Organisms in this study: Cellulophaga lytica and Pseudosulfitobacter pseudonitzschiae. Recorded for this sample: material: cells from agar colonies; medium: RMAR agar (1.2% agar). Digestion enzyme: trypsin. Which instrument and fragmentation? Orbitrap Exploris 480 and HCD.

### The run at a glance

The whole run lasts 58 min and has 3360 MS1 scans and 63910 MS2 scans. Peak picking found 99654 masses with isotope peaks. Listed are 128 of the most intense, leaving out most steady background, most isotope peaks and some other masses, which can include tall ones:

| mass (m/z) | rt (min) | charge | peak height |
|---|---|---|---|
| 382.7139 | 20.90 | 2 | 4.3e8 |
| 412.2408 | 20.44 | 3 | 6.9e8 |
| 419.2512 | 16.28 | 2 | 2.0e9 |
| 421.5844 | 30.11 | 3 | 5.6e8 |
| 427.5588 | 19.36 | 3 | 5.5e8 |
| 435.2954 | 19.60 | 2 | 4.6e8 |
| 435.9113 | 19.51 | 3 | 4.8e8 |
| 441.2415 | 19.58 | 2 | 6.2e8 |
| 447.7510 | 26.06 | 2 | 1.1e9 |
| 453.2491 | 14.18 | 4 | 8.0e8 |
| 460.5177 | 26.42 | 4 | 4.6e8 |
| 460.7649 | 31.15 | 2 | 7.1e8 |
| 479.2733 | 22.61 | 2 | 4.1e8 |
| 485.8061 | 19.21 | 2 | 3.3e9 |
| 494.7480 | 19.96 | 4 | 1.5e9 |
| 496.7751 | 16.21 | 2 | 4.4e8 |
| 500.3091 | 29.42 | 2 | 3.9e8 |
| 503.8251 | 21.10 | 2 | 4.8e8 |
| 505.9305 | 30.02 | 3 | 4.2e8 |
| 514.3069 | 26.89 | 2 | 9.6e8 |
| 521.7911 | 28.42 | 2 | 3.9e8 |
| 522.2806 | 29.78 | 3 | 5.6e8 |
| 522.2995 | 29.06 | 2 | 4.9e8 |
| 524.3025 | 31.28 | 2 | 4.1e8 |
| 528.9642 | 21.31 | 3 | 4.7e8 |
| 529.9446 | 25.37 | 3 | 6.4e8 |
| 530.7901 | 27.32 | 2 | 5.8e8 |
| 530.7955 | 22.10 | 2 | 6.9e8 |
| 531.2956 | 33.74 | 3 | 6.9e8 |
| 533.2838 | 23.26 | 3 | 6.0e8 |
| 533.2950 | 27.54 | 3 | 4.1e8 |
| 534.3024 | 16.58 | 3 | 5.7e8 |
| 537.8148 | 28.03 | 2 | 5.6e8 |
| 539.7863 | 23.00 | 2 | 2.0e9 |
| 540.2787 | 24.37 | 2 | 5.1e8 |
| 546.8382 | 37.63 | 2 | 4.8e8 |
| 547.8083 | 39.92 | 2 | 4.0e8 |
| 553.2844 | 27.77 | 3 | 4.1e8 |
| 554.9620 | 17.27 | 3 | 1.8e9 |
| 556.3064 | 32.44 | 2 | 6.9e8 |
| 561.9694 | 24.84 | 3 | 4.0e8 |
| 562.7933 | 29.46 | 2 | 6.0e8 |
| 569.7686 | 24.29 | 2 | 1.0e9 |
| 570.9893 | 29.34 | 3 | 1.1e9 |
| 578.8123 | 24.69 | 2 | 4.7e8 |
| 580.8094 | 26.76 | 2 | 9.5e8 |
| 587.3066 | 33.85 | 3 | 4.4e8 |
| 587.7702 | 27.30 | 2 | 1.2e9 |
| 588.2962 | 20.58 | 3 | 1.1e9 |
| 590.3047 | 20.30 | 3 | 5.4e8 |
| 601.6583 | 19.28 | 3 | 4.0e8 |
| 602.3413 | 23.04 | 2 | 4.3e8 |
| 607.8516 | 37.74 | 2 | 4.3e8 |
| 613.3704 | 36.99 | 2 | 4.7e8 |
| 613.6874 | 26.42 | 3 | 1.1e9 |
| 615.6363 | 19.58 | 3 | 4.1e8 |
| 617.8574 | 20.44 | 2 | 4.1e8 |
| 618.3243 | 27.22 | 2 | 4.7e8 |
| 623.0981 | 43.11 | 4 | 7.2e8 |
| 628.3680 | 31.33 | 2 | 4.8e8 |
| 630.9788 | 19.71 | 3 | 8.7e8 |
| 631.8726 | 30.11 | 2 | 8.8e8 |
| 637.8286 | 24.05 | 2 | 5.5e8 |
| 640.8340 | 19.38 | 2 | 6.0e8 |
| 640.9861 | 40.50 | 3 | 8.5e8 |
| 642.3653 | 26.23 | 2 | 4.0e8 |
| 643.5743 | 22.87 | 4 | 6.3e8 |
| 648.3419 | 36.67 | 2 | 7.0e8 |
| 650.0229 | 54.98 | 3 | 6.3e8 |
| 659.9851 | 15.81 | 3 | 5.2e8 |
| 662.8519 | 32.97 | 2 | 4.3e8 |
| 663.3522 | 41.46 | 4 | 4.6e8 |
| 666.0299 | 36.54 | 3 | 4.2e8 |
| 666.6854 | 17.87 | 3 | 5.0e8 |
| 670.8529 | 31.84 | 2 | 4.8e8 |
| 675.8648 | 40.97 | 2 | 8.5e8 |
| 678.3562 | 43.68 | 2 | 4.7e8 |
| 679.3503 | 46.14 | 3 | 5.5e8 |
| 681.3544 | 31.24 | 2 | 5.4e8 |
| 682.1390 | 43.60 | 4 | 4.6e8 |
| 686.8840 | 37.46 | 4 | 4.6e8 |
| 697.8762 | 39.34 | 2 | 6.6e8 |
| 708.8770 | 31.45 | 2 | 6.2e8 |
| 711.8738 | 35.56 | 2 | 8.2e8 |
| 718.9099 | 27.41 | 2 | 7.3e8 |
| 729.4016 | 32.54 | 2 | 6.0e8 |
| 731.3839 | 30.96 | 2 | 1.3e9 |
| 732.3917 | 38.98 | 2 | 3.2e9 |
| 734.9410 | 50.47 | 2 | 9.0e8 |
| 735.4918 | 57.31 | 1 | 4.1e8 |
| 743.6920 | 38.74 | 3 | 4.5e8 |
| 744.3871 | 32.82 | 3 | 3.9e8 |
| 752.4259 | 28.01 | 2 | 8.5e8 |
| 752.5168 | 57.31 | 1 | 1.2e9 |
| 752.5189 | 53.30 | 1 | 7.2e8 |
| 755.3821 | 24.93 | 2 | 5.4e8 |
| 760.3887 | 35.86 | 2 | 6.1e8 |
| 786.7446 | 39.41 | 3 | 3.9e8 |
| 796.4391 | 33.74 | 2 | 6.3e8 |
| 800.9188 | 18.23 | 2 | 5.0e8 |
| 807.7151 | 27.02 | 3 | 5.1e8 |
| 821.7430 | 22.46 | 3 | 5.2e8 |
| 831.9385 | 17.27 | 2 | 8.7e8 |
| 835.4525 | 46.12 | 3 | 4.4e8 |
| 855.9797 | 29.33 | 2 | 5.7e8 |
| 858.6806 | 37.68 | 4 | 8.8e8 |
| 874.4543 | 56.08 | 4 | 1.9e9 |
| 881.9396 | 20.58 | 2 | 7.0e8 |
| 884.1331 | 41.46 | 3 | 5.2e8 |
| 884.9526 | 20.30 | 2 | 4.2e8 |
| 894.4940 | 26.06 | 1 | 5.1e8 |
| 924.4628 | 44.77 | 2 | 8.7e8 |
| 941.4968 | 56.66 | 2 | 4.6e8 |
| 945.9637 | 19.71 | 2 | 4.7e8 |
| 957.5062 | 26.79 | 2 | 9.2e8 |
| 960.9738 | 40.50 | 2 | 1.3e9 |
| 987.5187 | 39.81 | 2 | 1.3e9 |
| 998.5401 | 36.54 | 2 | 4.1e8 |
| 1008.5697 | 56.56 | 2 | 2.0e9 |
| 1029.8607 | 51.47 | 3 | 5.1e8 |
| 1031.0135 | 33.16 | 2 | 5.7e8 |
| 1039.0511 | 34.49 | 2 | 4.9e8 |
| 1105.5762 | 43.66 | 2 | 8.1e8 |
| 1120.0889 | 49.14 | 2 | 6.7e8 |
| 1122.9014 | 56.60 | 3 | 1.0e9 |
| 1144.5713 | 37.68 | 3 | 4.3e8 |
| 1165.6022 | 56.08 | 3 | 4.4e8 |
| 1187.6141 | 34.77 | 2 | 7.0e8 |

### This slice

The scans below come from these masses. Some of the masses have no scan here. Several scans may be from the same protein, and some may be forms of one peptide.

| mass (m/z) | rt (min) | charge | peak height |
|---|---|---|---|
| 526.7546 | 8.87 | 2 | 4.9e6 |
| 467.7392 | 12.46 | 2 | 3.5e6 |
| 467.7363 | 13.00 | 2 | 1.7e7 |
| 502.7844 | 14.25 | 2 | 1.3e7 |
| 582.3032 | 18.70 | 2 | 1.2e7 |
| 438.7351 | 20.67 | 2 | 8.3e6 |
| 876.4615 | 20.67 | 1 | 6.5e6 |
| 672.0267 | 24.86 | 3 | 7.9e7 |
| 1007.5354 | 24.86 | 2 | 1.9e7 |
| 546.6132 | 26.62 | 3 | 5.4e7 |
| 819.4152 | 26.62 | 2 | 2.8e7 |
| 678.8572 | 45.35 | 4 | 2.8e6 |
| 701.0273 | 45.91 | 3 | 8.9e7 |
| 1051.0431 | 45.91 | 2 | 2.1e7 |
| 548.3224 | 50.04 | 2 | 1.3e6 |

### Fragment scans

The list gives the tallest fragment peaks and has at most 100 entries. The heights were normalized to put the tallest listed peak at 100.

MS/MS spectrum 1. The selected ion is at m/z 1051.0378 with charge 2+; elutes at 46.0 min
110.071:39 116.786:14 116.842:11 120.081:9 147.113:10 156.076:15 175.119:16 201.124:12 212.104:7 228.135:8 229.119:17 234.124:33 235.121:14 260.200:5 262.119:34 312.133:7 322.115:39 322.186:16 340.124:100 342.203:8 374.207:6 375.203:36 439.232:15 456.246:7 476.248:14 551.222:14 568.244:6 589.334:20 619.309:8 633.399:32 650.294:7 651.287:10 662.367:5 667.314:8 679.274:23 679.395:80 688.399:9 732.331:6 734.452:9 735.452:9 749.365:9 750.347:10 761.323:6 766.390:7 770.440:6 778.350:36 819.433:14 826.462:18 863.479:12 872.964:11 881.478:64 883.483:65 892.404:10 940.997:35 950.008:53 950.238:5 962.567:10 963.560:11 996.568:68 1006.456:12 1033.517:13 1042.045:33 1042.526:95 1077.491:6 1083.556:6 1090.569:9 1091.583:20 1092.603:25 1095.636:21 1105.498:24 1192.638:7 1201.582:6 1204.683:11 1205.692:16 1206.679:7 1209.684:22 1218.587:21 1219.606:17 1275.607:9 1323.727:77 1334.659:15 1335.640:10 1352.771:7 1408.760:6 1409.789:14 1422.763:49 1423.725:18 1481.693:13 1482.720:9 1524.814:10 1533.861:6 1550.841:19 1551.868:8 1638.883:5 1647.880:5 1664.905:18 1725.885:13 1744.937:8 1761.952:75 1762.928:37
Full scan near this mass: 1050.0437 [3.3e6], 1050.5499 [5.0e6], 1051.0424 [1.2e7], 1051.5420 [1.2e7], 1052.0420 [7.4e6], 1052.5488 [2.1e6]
Interpreted peaks: 175.119 is y1, 322.186 is y2, 679.395 is y5, 826.462 is y6, 883.483 is y7, 996.568 is y8, 1095.636 is y9, 1209.684 is y10, 1323.727 is y11, 662.367 is y11^2, 1550.841 is y13, 1664.905 is y14, 1761.952 is y15, 881.478 is y15^2, 950.008 is y16^2, 340.124 is b3, 551.222 is b5, 679.274 is b6, 778.350 is b7, 892.404 is b8, 1105.498 is b10, 1218.587 is b11, 1275.607 is b12, 1192.638 is y10-NH3, 1647.880 is y14-NH3, 1744.937 is y15-NH3, 872.964 is y15-NH3^2, 322.115 is b3-H2O, 761.323 is b7-NH3, 312.133 is a3, 651.287 is a6, 1042.045 is precursor-H2O^2, 1042.526 is precursor-NH3^2, 212.104 is int(PN), 228.135 is int(QV), 235.121 is int(HP), 439.232 is int(PNQV), 667.314 is int(PNQVNN), 110.071 is imm(H), 120.081 is imm(F)
Proposed sequence: SDHPNQVNNVLGFPFIFR
Confidence in the match: 0.99
Protein: Malic protein NAD-binding protein (Celly_1875, F0RCK1)
Likely co-fragmented peptide: DLINYFDEGDVMVLNNTK (2+, m/z 1050.50): 147.113 is y1, 229.119 is b2, 342.203 is b3, 456.246 is b4, 476.248 is y4, 589.334 is y5, 619.309 is b5, 688.399 is y6, 1219.606 is y11, 1481.693 is y13

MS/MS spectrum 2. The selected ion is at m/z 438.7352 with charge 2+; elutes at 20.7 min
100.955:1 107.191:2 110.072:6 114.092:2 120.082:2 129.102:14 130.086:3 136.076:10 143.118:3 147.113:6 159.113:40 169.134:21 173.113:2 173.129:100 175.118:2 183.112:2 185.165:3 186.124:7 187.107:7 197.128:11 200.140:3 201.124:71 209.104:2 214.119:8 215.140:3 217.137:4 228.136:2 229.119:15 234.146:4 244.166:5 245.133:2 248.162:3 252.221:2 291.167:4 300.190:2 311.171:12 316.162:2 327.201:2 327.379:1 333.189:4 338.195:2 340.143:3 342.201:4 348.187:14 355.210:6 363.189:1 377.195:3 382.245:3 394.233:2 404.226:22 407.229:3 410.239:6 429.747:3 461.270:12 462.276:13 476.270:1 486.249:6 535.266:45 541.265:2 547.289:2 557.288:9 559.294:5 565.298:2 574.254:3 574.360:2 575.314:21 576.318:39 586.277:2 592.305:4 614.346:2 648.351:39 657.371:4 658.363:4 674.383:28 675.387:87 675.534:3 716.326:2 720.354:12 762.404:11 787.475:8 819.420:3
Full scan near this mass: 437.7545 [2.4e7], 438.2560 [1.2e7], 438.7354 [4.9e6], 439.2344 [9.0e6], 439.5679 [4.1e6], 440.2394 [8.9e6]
Interpreted peaks: 175.118 is y1, 333.189 is y3, 404.226 is y4, 535.266 is y5, 648.351 is y6, 229.119 is b2, 342.201 is b3, 316.162 is y3-NH3, 201.124 is a2
Proposed sequence: DIIMATGR
Confidence in the match: 0.95
Protein: Malic protein NAD-binding protein (Celly_1875, F0RCK1)

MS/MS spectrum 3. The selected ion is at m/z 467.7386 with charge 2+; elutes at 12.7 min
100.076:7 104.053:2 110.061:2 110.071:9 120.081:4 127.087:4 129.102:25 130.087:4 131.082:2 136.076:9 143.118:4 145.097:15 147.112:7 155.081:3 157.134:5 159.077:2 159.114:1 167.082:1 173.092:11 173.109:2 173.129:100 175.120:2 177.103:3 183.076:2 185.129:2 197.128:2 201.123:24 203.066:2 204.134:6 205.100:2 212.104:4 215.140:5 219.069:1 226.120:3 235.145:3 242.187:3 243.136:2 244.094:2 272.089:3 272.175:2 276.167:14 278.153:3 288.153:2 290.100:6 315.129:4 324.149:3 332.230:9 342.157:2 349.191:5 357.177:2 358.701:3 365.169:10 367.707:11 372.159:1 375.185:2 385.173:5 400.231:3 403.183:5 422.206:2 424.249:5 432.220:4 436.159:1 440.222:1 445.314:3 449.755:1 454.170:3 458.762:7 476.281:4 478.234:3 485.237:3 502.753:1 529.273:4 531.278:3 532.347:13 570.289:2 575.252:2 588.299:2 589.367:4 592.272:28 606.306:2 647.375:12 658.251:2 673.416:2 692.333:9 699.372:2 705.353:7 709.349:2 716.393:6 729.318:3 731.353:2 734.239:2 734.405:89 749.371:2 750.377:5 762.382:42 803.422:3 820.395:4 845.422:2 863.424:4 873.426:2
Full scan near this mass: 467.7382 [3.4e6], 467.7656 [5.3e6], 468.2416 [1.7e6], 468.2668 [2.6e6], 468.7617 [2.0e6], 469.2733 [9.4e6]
Interpreted peaks: 147.112 is y1, 278.153 is y2, 349.191 is y3, 478.234 is y4, 592.272 is y5, 705.353 is y6, 762.382 is y7, 863.424 is y8, 432.220 is y8^2, 173.092 is b2, 129.102 is y1-H2O, 130.087 is y1-NH3, 575.252 is y5-NH3, 845.422 is y8-H2O, 155.081 is b2-H2O, 212.104 is b3-H2O, 440.222 is b5-NH3, 145.097 is a2, 315.129 is int(NEA), 357.177 is int(INE), 104.053 is imm(M)
Proposed sequence: ATGINEAMK
Confidence in the match: 0.99
Protein: Malic protein NAD-binding protein (Celly_1875, F0RCK1)
Likely co-fragmented peptide: SLSDSLKGK (2+, m/z 467.76): 201.123 is b2, 204.134 is y2, 288.153 is b3, 332.230 is y3, 403.183 is b4, 445.314 is y4, 532.347 is y5, 647.375 is y6, 734.405 is y7

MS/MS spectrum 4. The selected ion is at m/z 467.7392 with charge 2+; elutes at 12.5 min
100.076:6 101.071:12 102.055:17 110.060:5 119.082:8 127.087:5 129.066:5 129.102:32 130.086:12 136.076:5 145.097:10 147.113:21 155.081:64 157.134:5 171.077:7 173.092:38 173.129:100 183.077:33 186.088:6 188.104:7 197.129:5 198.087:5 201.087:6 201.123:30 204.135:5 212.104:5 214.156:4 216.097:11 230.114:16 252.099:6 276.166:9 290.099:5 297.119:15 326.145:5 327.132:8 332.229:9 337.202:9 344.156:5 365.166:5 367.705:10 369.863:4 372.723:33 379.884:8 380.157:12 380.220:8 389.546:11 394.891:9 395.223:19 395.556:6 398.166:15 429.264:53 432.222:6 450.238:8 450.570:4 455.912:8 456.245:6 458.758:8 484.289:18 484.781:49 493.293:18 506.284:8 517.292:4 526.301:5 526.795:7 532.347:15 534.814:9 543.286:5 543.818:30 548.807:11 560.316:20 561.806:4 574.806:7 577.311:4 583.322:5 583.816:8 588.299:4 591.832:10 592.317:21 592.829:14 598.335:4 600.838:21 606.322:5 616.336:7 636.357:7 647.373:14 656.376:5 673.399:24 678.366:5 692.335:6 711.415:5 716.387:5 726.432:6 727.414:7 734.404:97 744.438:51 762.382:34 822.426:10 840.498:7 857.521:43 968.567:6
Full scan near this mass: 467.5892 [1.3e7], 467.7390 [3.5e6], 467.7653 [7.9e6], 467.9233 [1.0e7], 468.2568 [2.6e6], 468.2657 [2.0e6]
The same precursor as scan 3 and at about the same time. The peaks in common include scan 3's b2, y1, y7 and y8^2.
Interpreted peaks: 147.113 is y1, 762.382 is y7, 432.222 is y8^2, 173.092 is b2, 230.114 is b3, 129.102 is y1-H2O, 130.086 is y1-NH3, 155.081 is b2-H2O, 212.104 is b3-H2O, 145.097 is a2, 102.055 is imm(E)
Proposed sequence: ATGINEAMK
Confidence in the match: 0.90
Protein: Malic protein NAD-binding protein (Celly_1875, F0RCK1)
Likely co-fragmented peptide: SLSDSLKGK (2+, m/z 467.76): 201.123 is b2, 204.135 is y2, 332.229 is y3, 532.347 is y5, 647.373 is y6, 734.404 is y7

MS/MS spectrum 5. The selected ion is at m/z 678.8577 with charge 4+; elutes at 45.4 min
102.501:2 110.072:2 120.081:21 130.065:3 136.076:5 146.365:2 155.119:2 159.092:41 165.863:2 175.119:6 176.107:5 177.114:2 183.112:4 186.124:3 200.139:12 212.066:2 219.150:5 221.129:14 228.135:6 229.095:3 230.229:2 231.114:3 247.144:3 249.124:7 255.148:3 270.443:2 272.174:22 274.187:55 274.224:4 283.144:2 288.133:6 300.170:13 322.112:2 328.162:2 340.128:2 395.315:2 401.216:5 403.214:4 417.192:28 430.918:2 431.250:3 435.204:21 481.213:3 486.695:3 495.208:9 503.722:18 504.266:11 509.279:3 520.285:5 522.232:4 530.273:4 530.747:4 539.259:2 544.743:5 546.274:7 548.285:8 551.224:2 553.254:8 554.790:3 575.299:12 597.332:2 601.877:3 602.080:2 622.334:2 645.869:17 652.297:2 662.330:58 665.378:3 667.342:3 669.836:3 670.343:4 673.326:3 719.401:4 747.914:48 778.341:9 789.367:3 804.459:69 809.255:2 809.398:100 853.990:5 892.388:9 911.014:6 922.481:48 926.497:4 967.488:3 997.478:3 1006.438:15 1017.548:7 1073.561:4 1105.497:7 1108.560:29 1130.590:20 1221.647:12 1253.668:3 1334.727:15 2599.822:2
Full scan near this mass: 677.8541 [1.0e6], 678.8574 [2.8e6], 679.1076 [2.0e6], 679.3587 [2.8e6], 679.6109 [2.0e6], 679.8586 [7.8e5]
Compared with scan 1, this peptide measures about 611.34 Da heavier. Shared peaks include that scan's b3, b5, b7, b8, b10 and y1.
Interpreted peaks: 175.119 is y1, 274.187 is y2, 597.332 is y10^2, 645.869 is y11^2, 430.918 is y11^3, 719.401 is y12^2, 747.914 is y13^2, 804.459 is y14^2, 853.990 is y15^2, 911.014 is y16^2, 1017.548 is y18^2, 340.128 is b3, 551.224 is b5, 778.341 is b7, 892.388 is b8, 1006.438 is b9, 503.722 is b9^2, 1105.497 is b10, 553.254 is b10^2, 322.112 is b3-H2O, 495.208 is b9-NH3^2, 544.743 is b10-NH3^2, 328.162 is int(VNN), 110.072 is imm(H), 120.081 is imm(F), 431.250 is y11^3 isotope
Proposed sequence: SDHPNQVNNVLGFPFIFRGALDVR
Confidence in the match: 0.99
Protein: Malic protein NAD-binding protein (Celly_1875, F0RCK1)

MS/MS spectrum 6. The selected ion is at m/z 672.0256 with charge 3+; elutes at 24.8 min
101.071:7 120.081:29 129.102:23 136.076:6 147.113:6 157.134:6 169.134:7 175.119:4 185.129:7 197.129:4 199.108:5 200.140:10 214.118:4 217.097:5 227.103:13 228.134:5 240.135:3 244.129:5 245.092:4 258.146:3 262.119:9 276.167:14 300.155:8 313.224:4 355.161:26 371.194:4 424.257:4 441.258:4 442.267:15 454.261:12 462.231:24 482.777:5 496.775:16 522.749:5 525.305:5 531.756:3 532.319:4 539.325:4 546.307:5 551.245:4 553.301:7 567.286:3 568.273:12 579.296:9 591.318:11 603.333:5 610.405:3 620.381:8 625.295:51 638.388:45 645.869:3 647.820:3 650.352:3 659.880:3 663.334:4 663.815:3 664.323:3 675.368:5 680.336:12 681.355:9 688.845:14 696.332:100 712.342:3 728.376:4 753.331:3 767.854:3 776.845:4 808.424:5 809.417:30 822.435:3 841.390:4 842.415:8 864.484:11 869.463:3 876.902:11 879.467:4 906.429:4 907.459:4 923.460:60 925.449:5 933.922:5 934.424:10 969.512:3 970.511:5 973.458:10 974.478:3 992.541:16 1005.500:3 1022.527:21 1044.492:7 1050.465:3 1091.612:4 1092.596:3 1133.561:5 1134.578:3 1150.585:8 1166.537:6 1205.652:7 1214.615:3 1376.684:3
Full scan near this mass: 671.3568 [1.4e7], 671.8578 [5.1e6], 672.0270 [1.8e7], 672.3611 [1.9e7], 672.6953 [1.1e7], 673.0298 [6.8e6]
Interpreted peaks: 175.119 is y1, 276.167 is y2, 462.231 is y4, 625.295 is y5, 696.332 is y6, 809.417 is y7, 923.460 is y8, 1022.527 is y9, 1150.585 is y10, 1376.684 is y12, 688.845 is y12^2, 185.129 is b2, 313.224 is b3, 442.267 is b4, 539.325 is b5, 638.388 is b6, 864.484 is b8, 992.541 is b9, 496.775 is b9^2, 1091.612 is b10, 546.307 is b10^2, 1205.652 is b11, 603.333 is b11^2, 659.880 is b12^2, 906.429 is y8-NH3, 1005.500 is y9-NH3, 1133.561 is y10-NH3, 567.286 is y10-NH3^2, 680.336 is y12-NH3^2, 842.415 is y15-H2O^2, 424.257 is b4-H2O, 620.381 is b6-H2O, 157.134 is a2, 169.134 is int(PV-CO), 197.129 is int(PV), 199.108 is int(EP-CO), 200.140 is int(AK), 214.118 is int(VN), 227.103 is int(EP), 228.134 is int(QV), 240.135 is int(KE-H2O), 258.146 is int(KE), 355.161 is int(PEQ), 568.273 is int(PEQVN), 650.352 is int(PVPEQV), 681.355 is int(PEQVNI), 101.071 is imm(Q), 136.076 is imm(Y)
Proposed sequence: LAKEPVPEQVNIAYGETR
Confidence in the match: 0.99
Protein: Malic protein NAD-binding protein (Celly_1875, F0RCK1)

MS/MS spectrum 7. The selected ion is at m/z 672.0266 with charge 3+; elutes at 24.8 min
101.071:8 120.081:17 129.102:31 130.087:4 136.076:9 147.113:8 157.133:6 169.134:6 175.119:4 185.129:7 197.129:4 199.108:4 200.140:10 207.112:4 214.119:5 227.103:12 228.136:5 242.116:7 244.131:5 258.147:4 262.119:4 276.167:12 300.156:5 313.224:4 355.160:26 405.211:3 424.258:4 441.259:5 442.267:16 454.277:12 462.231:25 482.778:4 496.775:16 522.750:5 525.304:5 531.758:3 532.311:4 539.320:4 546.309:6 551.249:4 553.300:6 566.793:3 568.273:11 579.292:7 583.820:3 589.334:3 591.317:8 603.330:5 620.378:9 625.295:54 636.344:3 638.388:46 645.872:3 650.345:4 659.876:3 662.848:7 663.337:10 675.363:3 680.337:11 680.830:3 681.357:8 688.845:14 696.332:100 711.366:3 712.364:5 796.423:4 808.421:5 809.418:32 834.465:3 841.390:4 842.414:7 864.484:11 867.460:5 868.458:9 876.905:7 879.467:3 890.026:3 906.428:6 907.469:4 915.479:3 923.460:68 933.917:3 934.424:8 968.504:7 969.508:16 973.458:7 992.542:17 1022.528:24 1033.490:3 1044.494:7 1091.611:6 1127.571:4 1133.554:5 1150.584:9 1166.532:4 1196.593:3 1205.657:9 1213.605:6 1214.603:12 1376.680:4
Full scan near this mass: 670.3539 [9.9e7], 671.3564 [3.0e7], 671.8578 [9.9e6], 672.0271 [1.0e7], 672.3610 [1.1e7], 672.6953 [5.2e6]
The same precursor as scan 6 and at about the same time. The peaks in common include scan 6's y5, y6, y7, y8, y9, y10, y12 and y12^2.
Interpreted peaks: 175.119 is y1, 276.167 is y2, 405.211 is y3, 462.231 is y4, 625.295 is y5, 696.332 is y6, 809.418 is y7, 923.460 is y8, 1022.528 is y9, 1150.584 is y10, 1376.680 is y12, 688.845 is y12^2, 915.479 is y16^2, 185.129 is b2, 313.224 is b3, 442.267 is b4, 539.320 is b5, 638.388 is b6, 864.484 is b8, 992.542 is b9, 496.775 is b9^2, 1091.611 is b10, 546.309 is b10^2, 1205.657 is b11, 603.330 is b11^2, 659.876 is b12^2, 906.428 is y8-NH3, 1133.554 is y10-NH3, 566.793 is y10-H2O^2, 680.337 is y12-NH3^2, 842.414 is y15-H2O^2, 424.258 is b4-H2O, 620.378 is b6-H2O, 796.423 is b15-H2O^2, 157.133 is a2, 169.134 is int(PV-CO), 197.129 is int(PV), 199.108 is int(EP-CO), 200.140 is int(AK), 214.119 is int(VN), 227.103 is int(EP), 228.136 is int(QV), 258.147 is int(KE), 355.160 is int(PEQ), 568.273 is int(PEQVN), 681.357 is int(PEQVNI), 101.071 is imm(Q), 136.076 is imm(Y)
Proposed sequence: LAKEPVPEQVNIAYGETR
Confidence in the match: 0.99
Protein: Malic protein NAD-binding protein (Celly_1875, F0RCK1)

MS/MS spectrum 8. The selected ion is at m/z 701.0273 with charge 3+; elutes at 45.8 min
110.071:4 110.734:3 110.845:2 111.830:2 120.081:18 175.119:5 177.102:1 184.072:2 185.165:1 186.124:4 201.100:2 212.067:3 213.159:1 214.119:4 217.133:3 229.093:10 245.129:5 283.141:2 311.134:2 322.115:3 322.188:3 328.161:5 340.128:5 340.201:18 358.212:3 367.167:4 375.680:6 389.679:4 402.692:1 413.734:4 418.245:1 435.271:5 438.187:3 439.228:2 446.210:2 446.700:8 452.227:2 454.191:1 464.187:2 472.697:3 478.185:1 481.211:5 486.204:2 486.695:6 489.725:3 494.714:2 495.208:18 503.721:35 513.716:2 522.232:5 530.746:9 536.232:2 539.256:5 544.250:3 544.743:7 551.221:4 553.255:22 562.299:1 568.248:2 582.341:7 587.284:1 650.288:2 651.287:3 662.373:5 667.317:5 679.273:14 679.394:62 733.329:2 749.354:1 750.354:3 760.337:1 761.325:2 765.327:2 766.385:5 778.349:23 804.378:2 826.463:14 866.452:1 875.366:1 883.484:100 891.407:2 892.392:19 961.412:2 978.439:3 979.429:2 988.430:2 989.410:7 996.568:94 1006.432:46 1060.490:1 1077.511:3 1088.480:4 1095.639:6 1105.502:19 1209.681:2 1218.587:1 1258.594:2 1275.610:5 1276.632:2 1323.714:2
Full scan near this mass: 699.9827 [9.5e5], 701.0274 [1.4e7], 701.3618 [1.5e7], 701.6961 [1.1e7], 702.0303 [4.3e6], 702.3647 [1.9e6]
The same neutral mass as scan 1, at another charge and at about the same time. The peaks in common include that scan's y2, y5, y6, y7, y8, y9, y10 and y11.
Interpreted peaks: 175.119 is y1, 322.188 is y2, 435.271 is y3, 582.341 is y4, 679.394 is y5, 340.201 is y5^2, 826.463 is y6, 413.734 is y6^2, 883.484 is y7, 996.568 is y8, 1095.639 is y9, 1209.681 is y10, 1323.714 is y11, 340.128 is b3, 551.221 is b5, 778.349 is b7, 389.679 is b7^2, 892.392 is b8, 446.700 is b8^2, 1006.432 is b9, 503.721 is b9^2, 1105.502 is b10, 553.255 is b10^2, 1218.587 is b11, 1275.610 is b12, 418.245 is y3-NH3, 866.452 is y7-NH3, 322.115 is b3-H2O, 760.337 is b7-H2O, 761.325 is b7-NH3, 875.366 is b8-NH3, 438.187 is b8-NH3^2, 988.430 is b9-H2O, 989.410 is b9-NH3, 494.714 is b9-H2O^2, 495.208 is b9-NH3^2, 1088.480 is b10-NH3, 544.250 is b10-H2O^2, 544.743 is b10-NH3^2, 1258.594 is b12-NH3, 750.354 is a7, 978.439 is a9, 1077.511 is a10, 185.165 is int(VL-CO), 186.124 is int(VN-CO), 201.100 is int(NN-CO), 213.159 is int(VL), 214.119 is int(VN), 217.133 is int(FP-CO), 229.093 is int(NN), 245.129 is int(FP), 328.161 is int(VNN), 358.212 is int(PFI), 439.228 is int(PNQV), 464.187 is int(DHPN), 667.317 is int(PNQVNN), 110.071 is imm(H), 120.081 is imm(F)
Proposed sequence: SDHPNQVNNVLGFPFIFR
Confidence in the match: 0.99
Protein: Malic protein NAD-binding protein (Celly_1875, F0RCK1)

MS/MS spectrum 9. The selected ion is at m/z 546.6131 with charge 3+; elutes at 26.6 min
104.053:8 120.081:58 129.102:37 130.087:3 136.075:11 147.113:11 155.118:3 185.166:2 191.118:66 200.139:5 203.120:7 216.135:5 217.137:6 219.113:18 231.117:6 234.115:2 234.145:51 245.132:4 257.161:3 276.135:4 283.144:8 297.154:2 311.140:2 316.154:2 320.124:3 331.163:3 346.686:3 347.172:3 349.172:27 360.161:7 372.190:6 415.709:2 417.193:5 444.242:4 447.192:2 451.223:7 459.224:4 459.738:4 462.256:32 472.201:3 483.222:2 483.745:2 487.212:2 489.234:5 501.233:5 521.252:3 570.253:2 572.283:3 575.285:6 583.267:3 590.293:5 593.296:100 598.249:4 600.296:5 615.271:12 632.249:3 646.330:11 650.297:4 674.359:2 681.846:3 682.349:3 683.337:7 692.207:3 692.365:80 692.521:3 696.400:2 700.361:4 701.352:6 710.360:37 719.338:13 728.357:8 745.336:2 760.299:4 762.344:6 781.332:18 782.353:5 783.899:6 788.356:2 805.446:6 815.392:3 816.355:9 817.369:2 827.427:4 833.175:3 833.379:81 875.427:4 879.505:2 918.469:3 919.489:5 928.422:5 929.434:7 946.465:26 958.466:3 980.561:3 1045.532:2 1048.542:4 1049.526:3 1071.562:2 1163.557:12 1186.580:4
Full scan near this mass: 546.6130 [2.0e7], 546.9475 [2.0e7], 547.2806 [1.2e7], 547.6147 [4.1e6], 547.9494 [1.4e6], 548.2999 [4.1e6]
Interpreted peaks: 147.113 is y1, 234.145 is y2, 349.172 is y3, 462.256 is y4, 593.296 is y5, 297.154 is y5^2, 692.365 is y6, 346.686 is y6^2, 805.446 is y7, 919.489 is y8, 1048.542 is y9, 1163.557 is y10, 646.330 is y11^2, 681.846 is y12^2, 710.360 is y13^2, 783.899 is y14^2, 219.113 is b2, 276.135 is b3, 347.172 is b4, 590.293 is b6, 719.338 is b7, 833.379 is b8, 417.193 is b8^2, 946.465 is b9, 1045.532 is b10, 129.102 is y1-H2O, 130.087 is y1-NH3, 216.135 is y2-H2O, 331.163 is y3-H2O, 444.242 is y4-H2O, 575.285 is y5-H2O, 674.359 is y6-H2O, 701.352 is y13-H2O^2, 572.283 is b6-H2O, 816.355 is b8-NH3, 929.434 is b9-NH3, 191.118 is a2, 918.469 is a9, 200.139 is int(AK), 203.120 is int(VM-CO), 217.137 is int(ML-CO), 231.117 is int(VM), 245.132 is int(ML), 257.161 is int(GAK), 360.161 is int(MLD), 372.190 is int(GAKD), 447.192 is int(MLDS), 459.224 is int(VMLD), 472.201 is int(DENI), 487.212 is int(KDEN), 104.053 is imm(M), 120.081 is imm(F), 682.349 is y12^2 isotope
Proposed sequence: AFGAKDENIVMLDSK
Confidence in the match: 0.99
Protein: Malic protein NAD-binding protein (Celly_1875, F0RCK1)

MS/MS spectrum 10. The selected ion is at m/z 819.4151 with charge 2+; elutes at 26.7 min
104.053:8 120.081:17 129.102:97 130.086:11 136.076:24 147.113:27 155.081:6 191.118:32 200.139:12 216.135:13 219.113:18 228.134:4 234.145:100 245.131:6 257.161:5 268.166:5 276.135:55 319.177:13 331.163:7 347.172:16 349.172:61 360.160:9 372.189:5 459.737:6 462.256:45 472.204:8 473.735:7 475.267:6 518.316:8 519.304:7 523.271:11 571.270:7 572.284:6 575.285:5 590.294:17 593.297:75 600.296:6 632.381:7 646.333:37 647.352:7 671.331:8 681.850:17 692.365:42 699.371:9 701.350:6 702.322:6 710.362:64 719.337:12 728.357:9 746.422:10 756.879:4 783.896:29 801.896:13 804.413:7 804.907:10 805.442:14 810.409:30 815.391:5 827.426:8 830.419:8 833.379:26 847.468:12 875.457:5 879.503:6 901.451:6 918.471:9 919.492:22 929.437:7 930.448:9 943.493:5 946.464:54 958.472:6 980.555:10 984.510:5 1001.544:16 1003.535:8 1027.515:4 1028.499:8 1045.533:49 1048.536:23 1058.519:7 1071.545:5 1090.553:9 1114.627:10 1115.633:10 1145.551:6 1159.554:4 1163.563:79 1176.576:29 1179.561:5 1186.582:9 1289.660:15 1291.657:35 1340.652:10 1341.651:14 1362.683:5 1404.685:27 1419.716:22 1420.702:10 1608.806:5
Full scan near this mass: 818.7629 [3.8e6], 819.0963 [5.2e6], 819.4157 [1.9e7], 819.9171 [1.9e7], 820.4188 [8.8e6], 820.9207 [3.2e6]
The same neutral mass as scan 9, at another charge and at about the same time. Recurring here: scan 9's y6, y8, y9, y10, y11^2, y12^2, y13^2 and y14^2.
Interpreted peaks: 147.113 is y1, 234.145 is y2, 349.172 is y3, 462.256 is y4, 593.297 is y5, 692.365 is y6, 919.492 is y8, 1048.536 is y9, 1163.563 is y10, 1291.657 is y11, 646.333 is y11^2, 1362.683 is y12, 681.850 is y12^2, 1419.716 is y13, 710.362 is y13^2, 783.896 is y14^2, 219.113 is b2, 276.135 is b3, 347.172 is b4, 475.267 is b5, 590.294 is b6, 719.337 is b7, 833.379 is b8, 946.464 is b9, 473.735 is b9^2, 1045.533 is b10, 523.271 is b10^2, 1176.576 is b11, 1289.660 is b12, 1404.685 is b13, 129.102 is y1-H2O, 130.086 is y1-NH3, 216.135 is y2-H2O, 331.163 is y3-H2O, 575.285 is y5-H2O, 1145.551 is y10-H2O, 701.350 is y13-H2O^2, 572.284 is b6-H2O, 929.437 is b9-NH3, 1027.515 is b10-H2O, 1028.499 is b10-NH3, 1159.554 is b11-NH3, 191.118 is a2, 319.177 is a4, 918.471 is a9, 810.409 is precursor-H2O^2, 228.134 is int(NI), 245.131 is int(ML), 257.161 is int(GAK), 360.160 is int(MLD), 372.189 is int(GAKD), 472.204 is int(DENI), 104.053 is imm(M), 120.081 is imm(F)
Proposed sequence: AFGAKDENIVMLDSK
Confidence in the match: 0.99
Protein: Malic protein NAD-binding protein (Celly_1875, F0RCK1)
Likely co-fragmented peptide: KAVGYINTPGIYSSEQVEGWKK (3+, m/z 818.76): 200.139 is b2, 632.381 is b6, 647.352 is y5, 746.422 is b7, 847.468 is b8, 1001.544 is b10, 1090.553 is y9, 1114.627 is b11, 1340.652 is y11

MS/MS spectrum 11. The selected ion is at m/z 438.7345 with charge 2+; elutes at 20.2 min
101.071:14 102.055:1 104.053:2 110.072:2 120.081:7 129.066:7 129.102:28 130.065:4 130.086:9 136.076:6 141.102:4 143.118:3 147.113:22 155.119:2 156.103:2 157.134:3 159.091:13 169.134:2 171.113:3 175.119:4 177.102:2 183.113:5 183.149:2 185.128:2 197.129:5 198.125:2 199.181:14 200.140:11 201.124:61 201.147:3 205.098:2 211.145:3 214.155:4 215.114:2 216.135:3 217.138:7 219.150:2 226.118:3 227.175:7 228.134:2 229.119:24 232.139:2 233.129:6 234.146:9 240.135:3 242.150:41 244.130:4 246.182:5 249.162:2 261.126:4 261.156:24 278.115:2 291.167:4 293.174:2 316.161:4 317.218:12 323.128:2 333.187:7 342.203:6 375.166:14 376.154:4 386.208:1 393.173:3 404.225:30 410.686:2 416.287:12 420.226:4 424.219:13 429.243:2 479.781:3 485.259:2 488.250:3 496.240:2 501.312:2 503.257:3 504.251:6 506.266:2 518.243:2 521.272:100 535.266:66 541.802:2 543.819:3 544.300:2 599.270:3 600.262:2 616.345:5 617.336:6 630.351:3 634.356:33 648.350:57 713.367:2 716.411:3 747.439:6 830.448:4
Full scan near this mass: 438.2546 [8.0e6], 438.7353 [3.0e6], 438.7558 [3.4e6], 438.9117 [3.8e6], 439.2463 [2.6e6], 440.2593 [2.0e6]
The same precursor as scan 2. The peaks in common include that scan's b2, b3, y1, y3, y4, y5 and y6.
Interpreted peaks: 175.119 is y1, 232.139 is y2, 333.187 is y3, 404.225 is y4, 535.266 is y5, 648.350 is y6, 229.119 is b2, 342.203 is b3, 215.114 is y2-NH3, 316.161 is y3-NH3, 518.243 is y5-NH3, 201.124 is a2, 104.053 is imm(M)
Proposed sequence: DIIMATGR
Confidence in the match: 0.99
Protein: Malic protein NAD-binding protein (Celly_1875, F0RCK1)
Likely co-fragmented peptide: GAILPYNK (2+, m/z 438.25): 129.066 is b2, 147.113 is y1, 242.150 is b3, 261.156 is y2, 424.219 is y3, 521.272 is y4, 634.356 is y5, 747.439 is y6

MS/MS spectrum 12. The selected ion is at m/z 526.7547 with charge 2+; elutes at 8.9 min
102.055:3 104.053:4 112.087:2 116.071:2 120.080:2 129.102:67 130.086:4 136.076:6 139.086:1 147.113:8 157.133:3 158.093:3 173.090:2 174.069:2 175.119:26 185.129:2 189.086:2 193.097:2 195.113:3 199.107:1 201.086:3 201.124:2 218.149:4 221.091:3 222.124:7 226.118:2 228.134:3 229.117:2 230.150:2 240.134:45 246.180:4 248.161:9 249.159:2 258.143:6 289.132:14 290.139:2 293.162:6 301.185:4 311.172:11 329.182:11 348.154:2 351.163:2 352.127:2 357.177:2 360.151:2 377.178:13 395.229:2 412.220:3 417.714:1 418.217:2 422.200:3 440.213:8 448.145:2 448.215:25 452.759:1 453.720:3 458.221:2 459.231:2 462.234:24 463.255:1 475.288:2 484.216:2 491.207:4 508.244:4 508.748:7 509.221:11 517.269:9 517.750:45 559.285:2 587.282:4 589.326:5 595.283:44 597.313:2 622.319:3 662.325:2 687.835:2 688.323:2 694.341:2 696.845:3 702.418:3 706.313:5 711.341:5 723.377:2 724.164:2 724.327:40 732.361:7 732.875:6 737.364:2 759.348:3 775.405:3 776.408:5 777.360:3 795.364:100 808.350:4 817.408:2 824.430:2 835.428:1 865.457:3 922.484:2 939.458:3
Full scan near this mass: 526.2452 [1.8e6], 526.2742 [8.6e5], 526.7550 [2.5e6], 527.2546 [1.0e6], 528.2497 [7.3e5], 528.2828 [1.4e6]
Interpreted peaks: 175.119 is y1, 377.178 is y3, 448.215 is y4, 595.283 is y5, 724.327 is y6, 795.364 is y7, 462.234 is y8^2, 258.143 is b2, 329.182 is b3, 458.221 is b4, 158.093 is y1-NH3, 360.151 is y3-NH3, 706.313 is y6-H2O, 777.360 is y7-H2O, 453.720 is y8-NH3^2, 240.134 is b2-H2O, 311.172 is b3-H2O, 440.213 is b4-H2O, 587.282 is b5-H2O, 102.055 is a1, 230.150 is a2, 301.185 is a3, 517.750 is precursor-H2O^2, 173.090 is int(AE-CO), 201.086 is int(AE), 348.154 is int(AEF), 112.087 is imm(R-NH3), 120.080 is imm(F)
Proposed sequence: EKAEFASDR
Confidence in the match: 0.99
Protein: Malic protein NAD-binding protein (Celly_1875, F0RCK1)

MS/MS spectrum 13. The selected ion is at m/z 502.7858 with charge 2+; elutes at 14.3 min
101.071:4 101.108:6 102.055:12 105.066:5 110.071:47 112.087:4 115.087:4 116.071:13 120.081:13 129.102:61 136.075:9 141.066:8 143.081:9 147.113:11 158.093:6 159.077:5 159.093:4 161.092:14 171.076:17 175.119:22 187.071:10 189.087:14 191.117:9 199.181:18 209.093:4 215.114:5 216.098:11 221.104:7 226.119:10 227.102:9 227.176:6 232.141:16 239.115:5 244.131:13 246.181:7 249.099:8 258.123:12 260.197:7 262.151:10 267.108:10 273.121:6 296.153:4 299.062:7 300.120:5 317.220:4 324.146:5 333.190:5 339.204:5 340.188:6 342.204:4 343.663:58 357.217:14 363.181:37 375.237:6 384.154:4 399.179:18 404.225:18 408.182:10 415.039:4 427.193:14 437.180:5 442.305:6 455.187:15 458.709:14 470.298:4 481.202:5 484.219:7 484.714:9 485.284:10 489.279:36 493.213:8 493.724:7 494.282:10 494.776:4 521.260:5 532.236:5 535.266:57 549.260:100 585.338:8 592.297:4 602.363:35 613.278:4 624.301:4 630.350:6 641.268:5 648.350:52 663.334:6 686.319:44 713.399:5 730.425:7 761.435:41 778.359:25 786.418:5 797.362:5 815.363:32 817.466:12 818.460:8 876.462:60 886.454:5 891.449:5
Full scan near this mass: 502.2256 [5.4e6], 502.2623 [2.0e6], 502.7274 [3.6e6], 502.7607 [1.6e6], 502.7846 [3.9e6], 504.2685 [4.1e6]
Relative to scan 2, the neutral mass is about 128.10 Da heavier. Shared peaks include scan 2's y1, y3, y4, y5 and y6. Moved by the same mass: that scan's b2 to 357.217 (b3 here), b3 to 470.298 (b4 here).
Interpreted peaks: 175.119 is y1, 232.141 is y2, 333.190 is y3, 404.225 is y4, 535.266 is y5, 648.350 is y6, 761.435 is y7, 876.462 is y8, 244.131 is b2, 357.217 is b3, 470.298 is b4, 158.093 is y1-NH3, 215.114 is y2-NH3, 226.119 is b2-H2O, 227.102 is b2-NH3, 339.204 is b3-H2O, 340.188 is b3-NH3, 101.108 is a1, 442.305 is a4, 112.087 is imm(R-NH3)
Proposed sequence: KDIIMATGR
Confidence in the match: 0.90
Protein: Malic protein NAD-binding protein (Celly_1875, F0RCK1)
Likely co-fragmented peptide: LLDAASEASK (2+, m/z 502.77): 147.113 is y1, 227.176 is b2, 342.204 is b3, 521.260 is y5, 592.297 is y6, 663.334 is y7, 778.359 is y8, 891.449 is y9

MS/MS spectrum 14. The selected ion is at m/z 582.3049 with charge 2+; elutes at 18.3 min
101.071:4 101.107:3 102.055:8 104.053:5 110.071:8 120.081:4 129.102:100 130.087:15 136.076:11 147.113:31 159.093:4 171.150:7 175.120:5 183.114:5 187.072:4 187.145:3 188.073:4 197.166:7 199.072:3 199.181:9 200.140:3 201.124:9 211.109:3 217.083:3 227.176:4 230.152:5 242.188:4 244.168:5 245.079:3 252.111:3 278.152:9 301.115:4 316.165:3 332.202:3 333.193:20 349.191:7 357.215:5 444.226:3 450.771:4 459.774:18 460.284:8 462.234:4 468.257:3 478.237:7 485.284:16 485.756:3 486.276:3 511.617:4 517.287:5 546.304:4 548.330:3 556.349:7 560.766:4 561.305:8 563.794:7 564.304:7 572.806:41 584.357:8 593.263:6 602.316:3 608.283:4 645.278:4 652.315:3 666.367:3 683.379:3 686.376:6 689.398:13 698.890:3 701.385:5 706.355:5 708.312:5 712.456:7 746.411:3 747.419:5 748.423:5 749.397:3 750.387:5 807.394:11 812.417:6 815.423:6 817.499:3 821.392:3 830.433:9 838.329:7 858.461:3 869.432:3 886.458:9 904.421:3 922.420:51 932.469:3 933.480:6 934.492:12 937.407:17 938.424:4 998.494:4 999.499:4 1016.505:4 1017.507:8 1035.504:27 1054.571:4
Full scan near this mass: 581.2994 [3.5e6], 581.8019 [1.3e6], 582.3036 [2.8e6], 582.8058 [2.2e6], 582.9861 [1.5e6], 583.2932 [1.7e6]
Interpreted peaks: 147.113 is y1, 278.152 is y2, 349.191 is y3, 478.237 is y4, 593.263 is y5, 706.355 is y6, 807.394 is y7, 922.420 is y8, 1035.504 is y9, 242.188 is b2, 357.215 is b3, 686.376 is b6, 815.423 is b7, 886.458 is b8, 1017.507 is b9, 129.102 is y1-H2O, 130.087 is y1-NH3, 904.421 is y8-H2O, 869.432 is b8-NH3, 999.499 is b9-H2O, 101.107 is a1, 858.461 is a8, 102.055 is imm(E), 104.053 is imm(M)
Proposed sequence: KIDTLDEAMK
Confidence in the match: 0.99
Protein: Malic protein NAD-binding protein (Celly_1875, F0RCK1)

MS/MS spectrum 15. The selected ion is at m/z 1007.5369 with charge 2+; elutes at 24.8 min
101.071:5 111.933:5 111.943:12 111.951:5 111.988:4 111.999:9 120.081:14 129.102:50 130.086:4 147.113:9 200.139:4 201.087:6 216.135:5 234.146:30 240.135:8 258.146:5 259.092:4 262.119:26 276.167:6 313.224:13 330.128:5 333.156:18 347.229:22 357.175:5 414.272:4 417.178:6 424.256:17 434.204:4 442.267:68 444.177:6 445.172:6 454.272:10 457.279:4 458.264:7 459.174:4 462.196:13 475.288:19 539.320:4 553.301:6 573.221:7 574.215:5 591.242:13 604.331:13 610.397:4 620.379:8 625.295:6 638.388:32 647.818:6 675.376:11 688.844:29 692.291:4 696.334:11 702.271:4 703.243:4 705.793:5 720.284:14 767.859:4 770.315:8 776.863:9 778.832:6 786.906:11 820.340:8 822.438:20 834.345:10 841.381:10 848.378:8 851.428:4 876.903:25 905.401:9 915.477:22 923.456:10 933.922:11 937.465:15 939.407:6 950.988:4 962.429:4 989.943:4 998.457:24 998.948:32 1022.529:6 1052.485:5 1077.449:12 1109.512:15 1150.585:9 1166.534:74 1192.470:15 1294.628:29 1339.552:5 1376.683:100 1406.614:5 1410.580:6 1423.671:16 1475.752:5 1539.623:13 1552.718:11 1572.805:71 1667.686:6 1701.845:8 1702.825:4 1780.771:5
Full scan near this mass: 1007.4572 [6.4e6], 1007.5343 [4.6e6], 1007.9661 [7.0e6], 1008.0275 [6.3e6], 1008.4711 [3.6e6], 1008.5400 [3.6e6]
Same neutral mass as scan 7, at another charge and at about the same time. The peaks in common include scan 7's y5, y6, y8, y9, y10, y12, y12^2 and y16^2.
Interpreted peaks: 276.167 is y2, 625.295 is y5, 696.334 is y6, 923.456 is y8, 1022.529 is y9, 1150.585 is y10, 1376.683 is y12, 688.844 is y12^2, 1475.752 is y13, 1572.805 is y14, 786.906 is y14^2, 1701.845 is y15, 851.428 is y15^2, 915.477 is y16^2, 950.988 is y17^2, 313.224 is b3, 442.267 is b4, 539.320 is b5, 638.388 is b6, 424.256 is b4-H2O, 620.379 is b6-H2O, 414.272 is a4, 610.397 is a6, 357.175 is int(EQV), 101.071 is imm(Q)
Proposed sequence: LAKEPVPEQVNIAYGETR
Confidence in the match: 0.99
Protein: Malic protein NAD-binding protein (Celly_1875, F0RCK1)
Likely co-fragmented peptide: FNAEEEKGGDDFAEQLSK (2+, m/z 1007.46): 147.113 is y1, 234.146 is y2, 262.119 is b2, 333.156 is b3, 347.229 is y3, 462.196 is b4, 475.288 is y4, 591.242 is b5, 604.331 is y5, 720.284 is b6, 822.438 is y7, 848.378 is b7, 905.401 is b8, 937.465 is y8, 962.429 is b9, 1052.485 is y9, 1077.449 is b10, 1109.512 is y10, 1166.534 is y11, 1192.470 is b11, 1294.628 is y12, 1339.552 is b12, 1410.580 is b13, 1423.671 is y13, 1539.623 is b14, 1552.718 is y14, 1667.686 is b15, 1780.771 is b16

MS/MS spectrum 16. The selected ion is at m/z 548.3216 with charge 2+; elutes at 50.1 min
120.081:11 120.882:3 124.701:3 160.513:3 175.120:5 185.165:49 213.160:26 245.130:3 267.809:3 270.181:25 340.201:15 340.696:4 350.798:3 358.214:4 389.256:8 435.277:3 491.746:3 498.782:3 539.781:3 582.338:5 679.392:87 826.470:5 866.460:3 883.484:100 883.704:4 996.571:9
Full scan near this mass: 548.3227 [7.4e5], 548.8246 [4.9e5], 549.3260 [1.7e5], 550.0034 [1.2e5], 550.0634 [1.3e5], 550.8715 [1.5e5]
Against scan 8, the neutral mass is about 1005.43 Da lighter. Recurring here: scan 8's y1, y3, y4, y5, y5^2, y6, y7 and y8. Shifted by that mass: scan 8's b11 to 213.160 (b2 here), b12 to 270.181 (b3 here).
Interpreted peaks: 175.120 is y1, 435.277 is y3, 582.338 is y4, 679.392 is y5, 340.201 is y5^2, 826.470 is y6, 883.484 is y7, 996.571 is y8, 498.782 is y8^2, 213.160 is b2, 270.181 is b3, 866.460 is y7-NH3, 185.165 is a2, 245.130 is int(FP), 358.214 is int(PFI), 120.081 is imm(F)
Proposed sequence: VLGFPFIFR
Confidence in the match: 0.99
Protein: Malic protein NAD-binding protein (Celly_1875, F0RCK1)

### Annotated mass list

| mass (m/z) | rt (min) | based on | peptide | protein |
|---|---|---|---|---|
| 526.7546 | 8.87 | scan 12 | EKAEFASDR | Malic protein NAD-binding protein (F0RCK1) |
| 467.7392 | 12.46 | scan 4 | ATGINEAMK | Malic protein NAD-binding protein (F0RCK1) |
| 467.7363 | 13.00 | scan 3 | ATGINEAMK | Malic protein NAD-binding protein (F0RCK1) |
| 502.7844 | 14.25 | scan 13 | KDIIMATGR | Malic protein NAD-binding protein (F0RCK1) |
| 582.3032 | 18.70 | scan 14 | KIDTLDEAMK | Malic protein NAD-binding protein (F0RCK1) |
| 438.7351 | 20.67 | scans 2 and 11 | DIIMATGR | Malic protein NAD-binding protein (F0RCK1) |
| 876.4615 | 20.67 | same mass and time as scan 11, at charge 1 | DIIMATGR | Malic protein NAD-binding protein (F0RCK1) |
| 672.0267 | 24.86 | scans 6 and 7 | LAKEPVPEQVNIAYGETR | Malic protein NAD-binding protein (F0RCK1) |
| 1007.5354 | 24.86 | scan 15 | LAKEPVPEQVNIAYGETR | Malic protein NAD-binding protein (F0RCK1) |
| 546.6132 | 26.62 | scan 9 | AFGAKDENIVMLDSK | Malic protein NAD-binding protein (F0RCK1) |
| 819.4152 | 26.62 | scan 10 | AFGAKDENIVMLDSK | Malic protein NAD-binding protein (F0RCK1) |
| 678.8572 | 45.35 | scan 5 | SDHPNQVNNVLGFPFIFRGALDVR | Malic protein NAD-binding protein (F0RCK1) |
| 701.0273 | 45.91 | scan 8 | SDHPNQVNNVLGFPFIFR | Malic protein NAD-binding protein (F0RCK1) |
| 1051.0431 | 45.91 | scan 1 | SDHPNQVNNVLGFPFIFR | Malic protein NAD-binding protein (F0RCK1) |
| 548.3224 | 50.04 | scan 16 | VLGFPFIFR | Malic protein NAD-binding protein (F0RCK1) |

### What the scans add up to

- Scans 1, 2, 3, 4, 5, 6, 7, 8, 9, 10, 11, 12, 13, 14, 15 and 16: 10 peptides of Malic protein NAD-binding protein (Celly_1875, F0RCK1). These scans cover residues 209-223, 236-254, 302-343 and 353-370 of its 764 residues.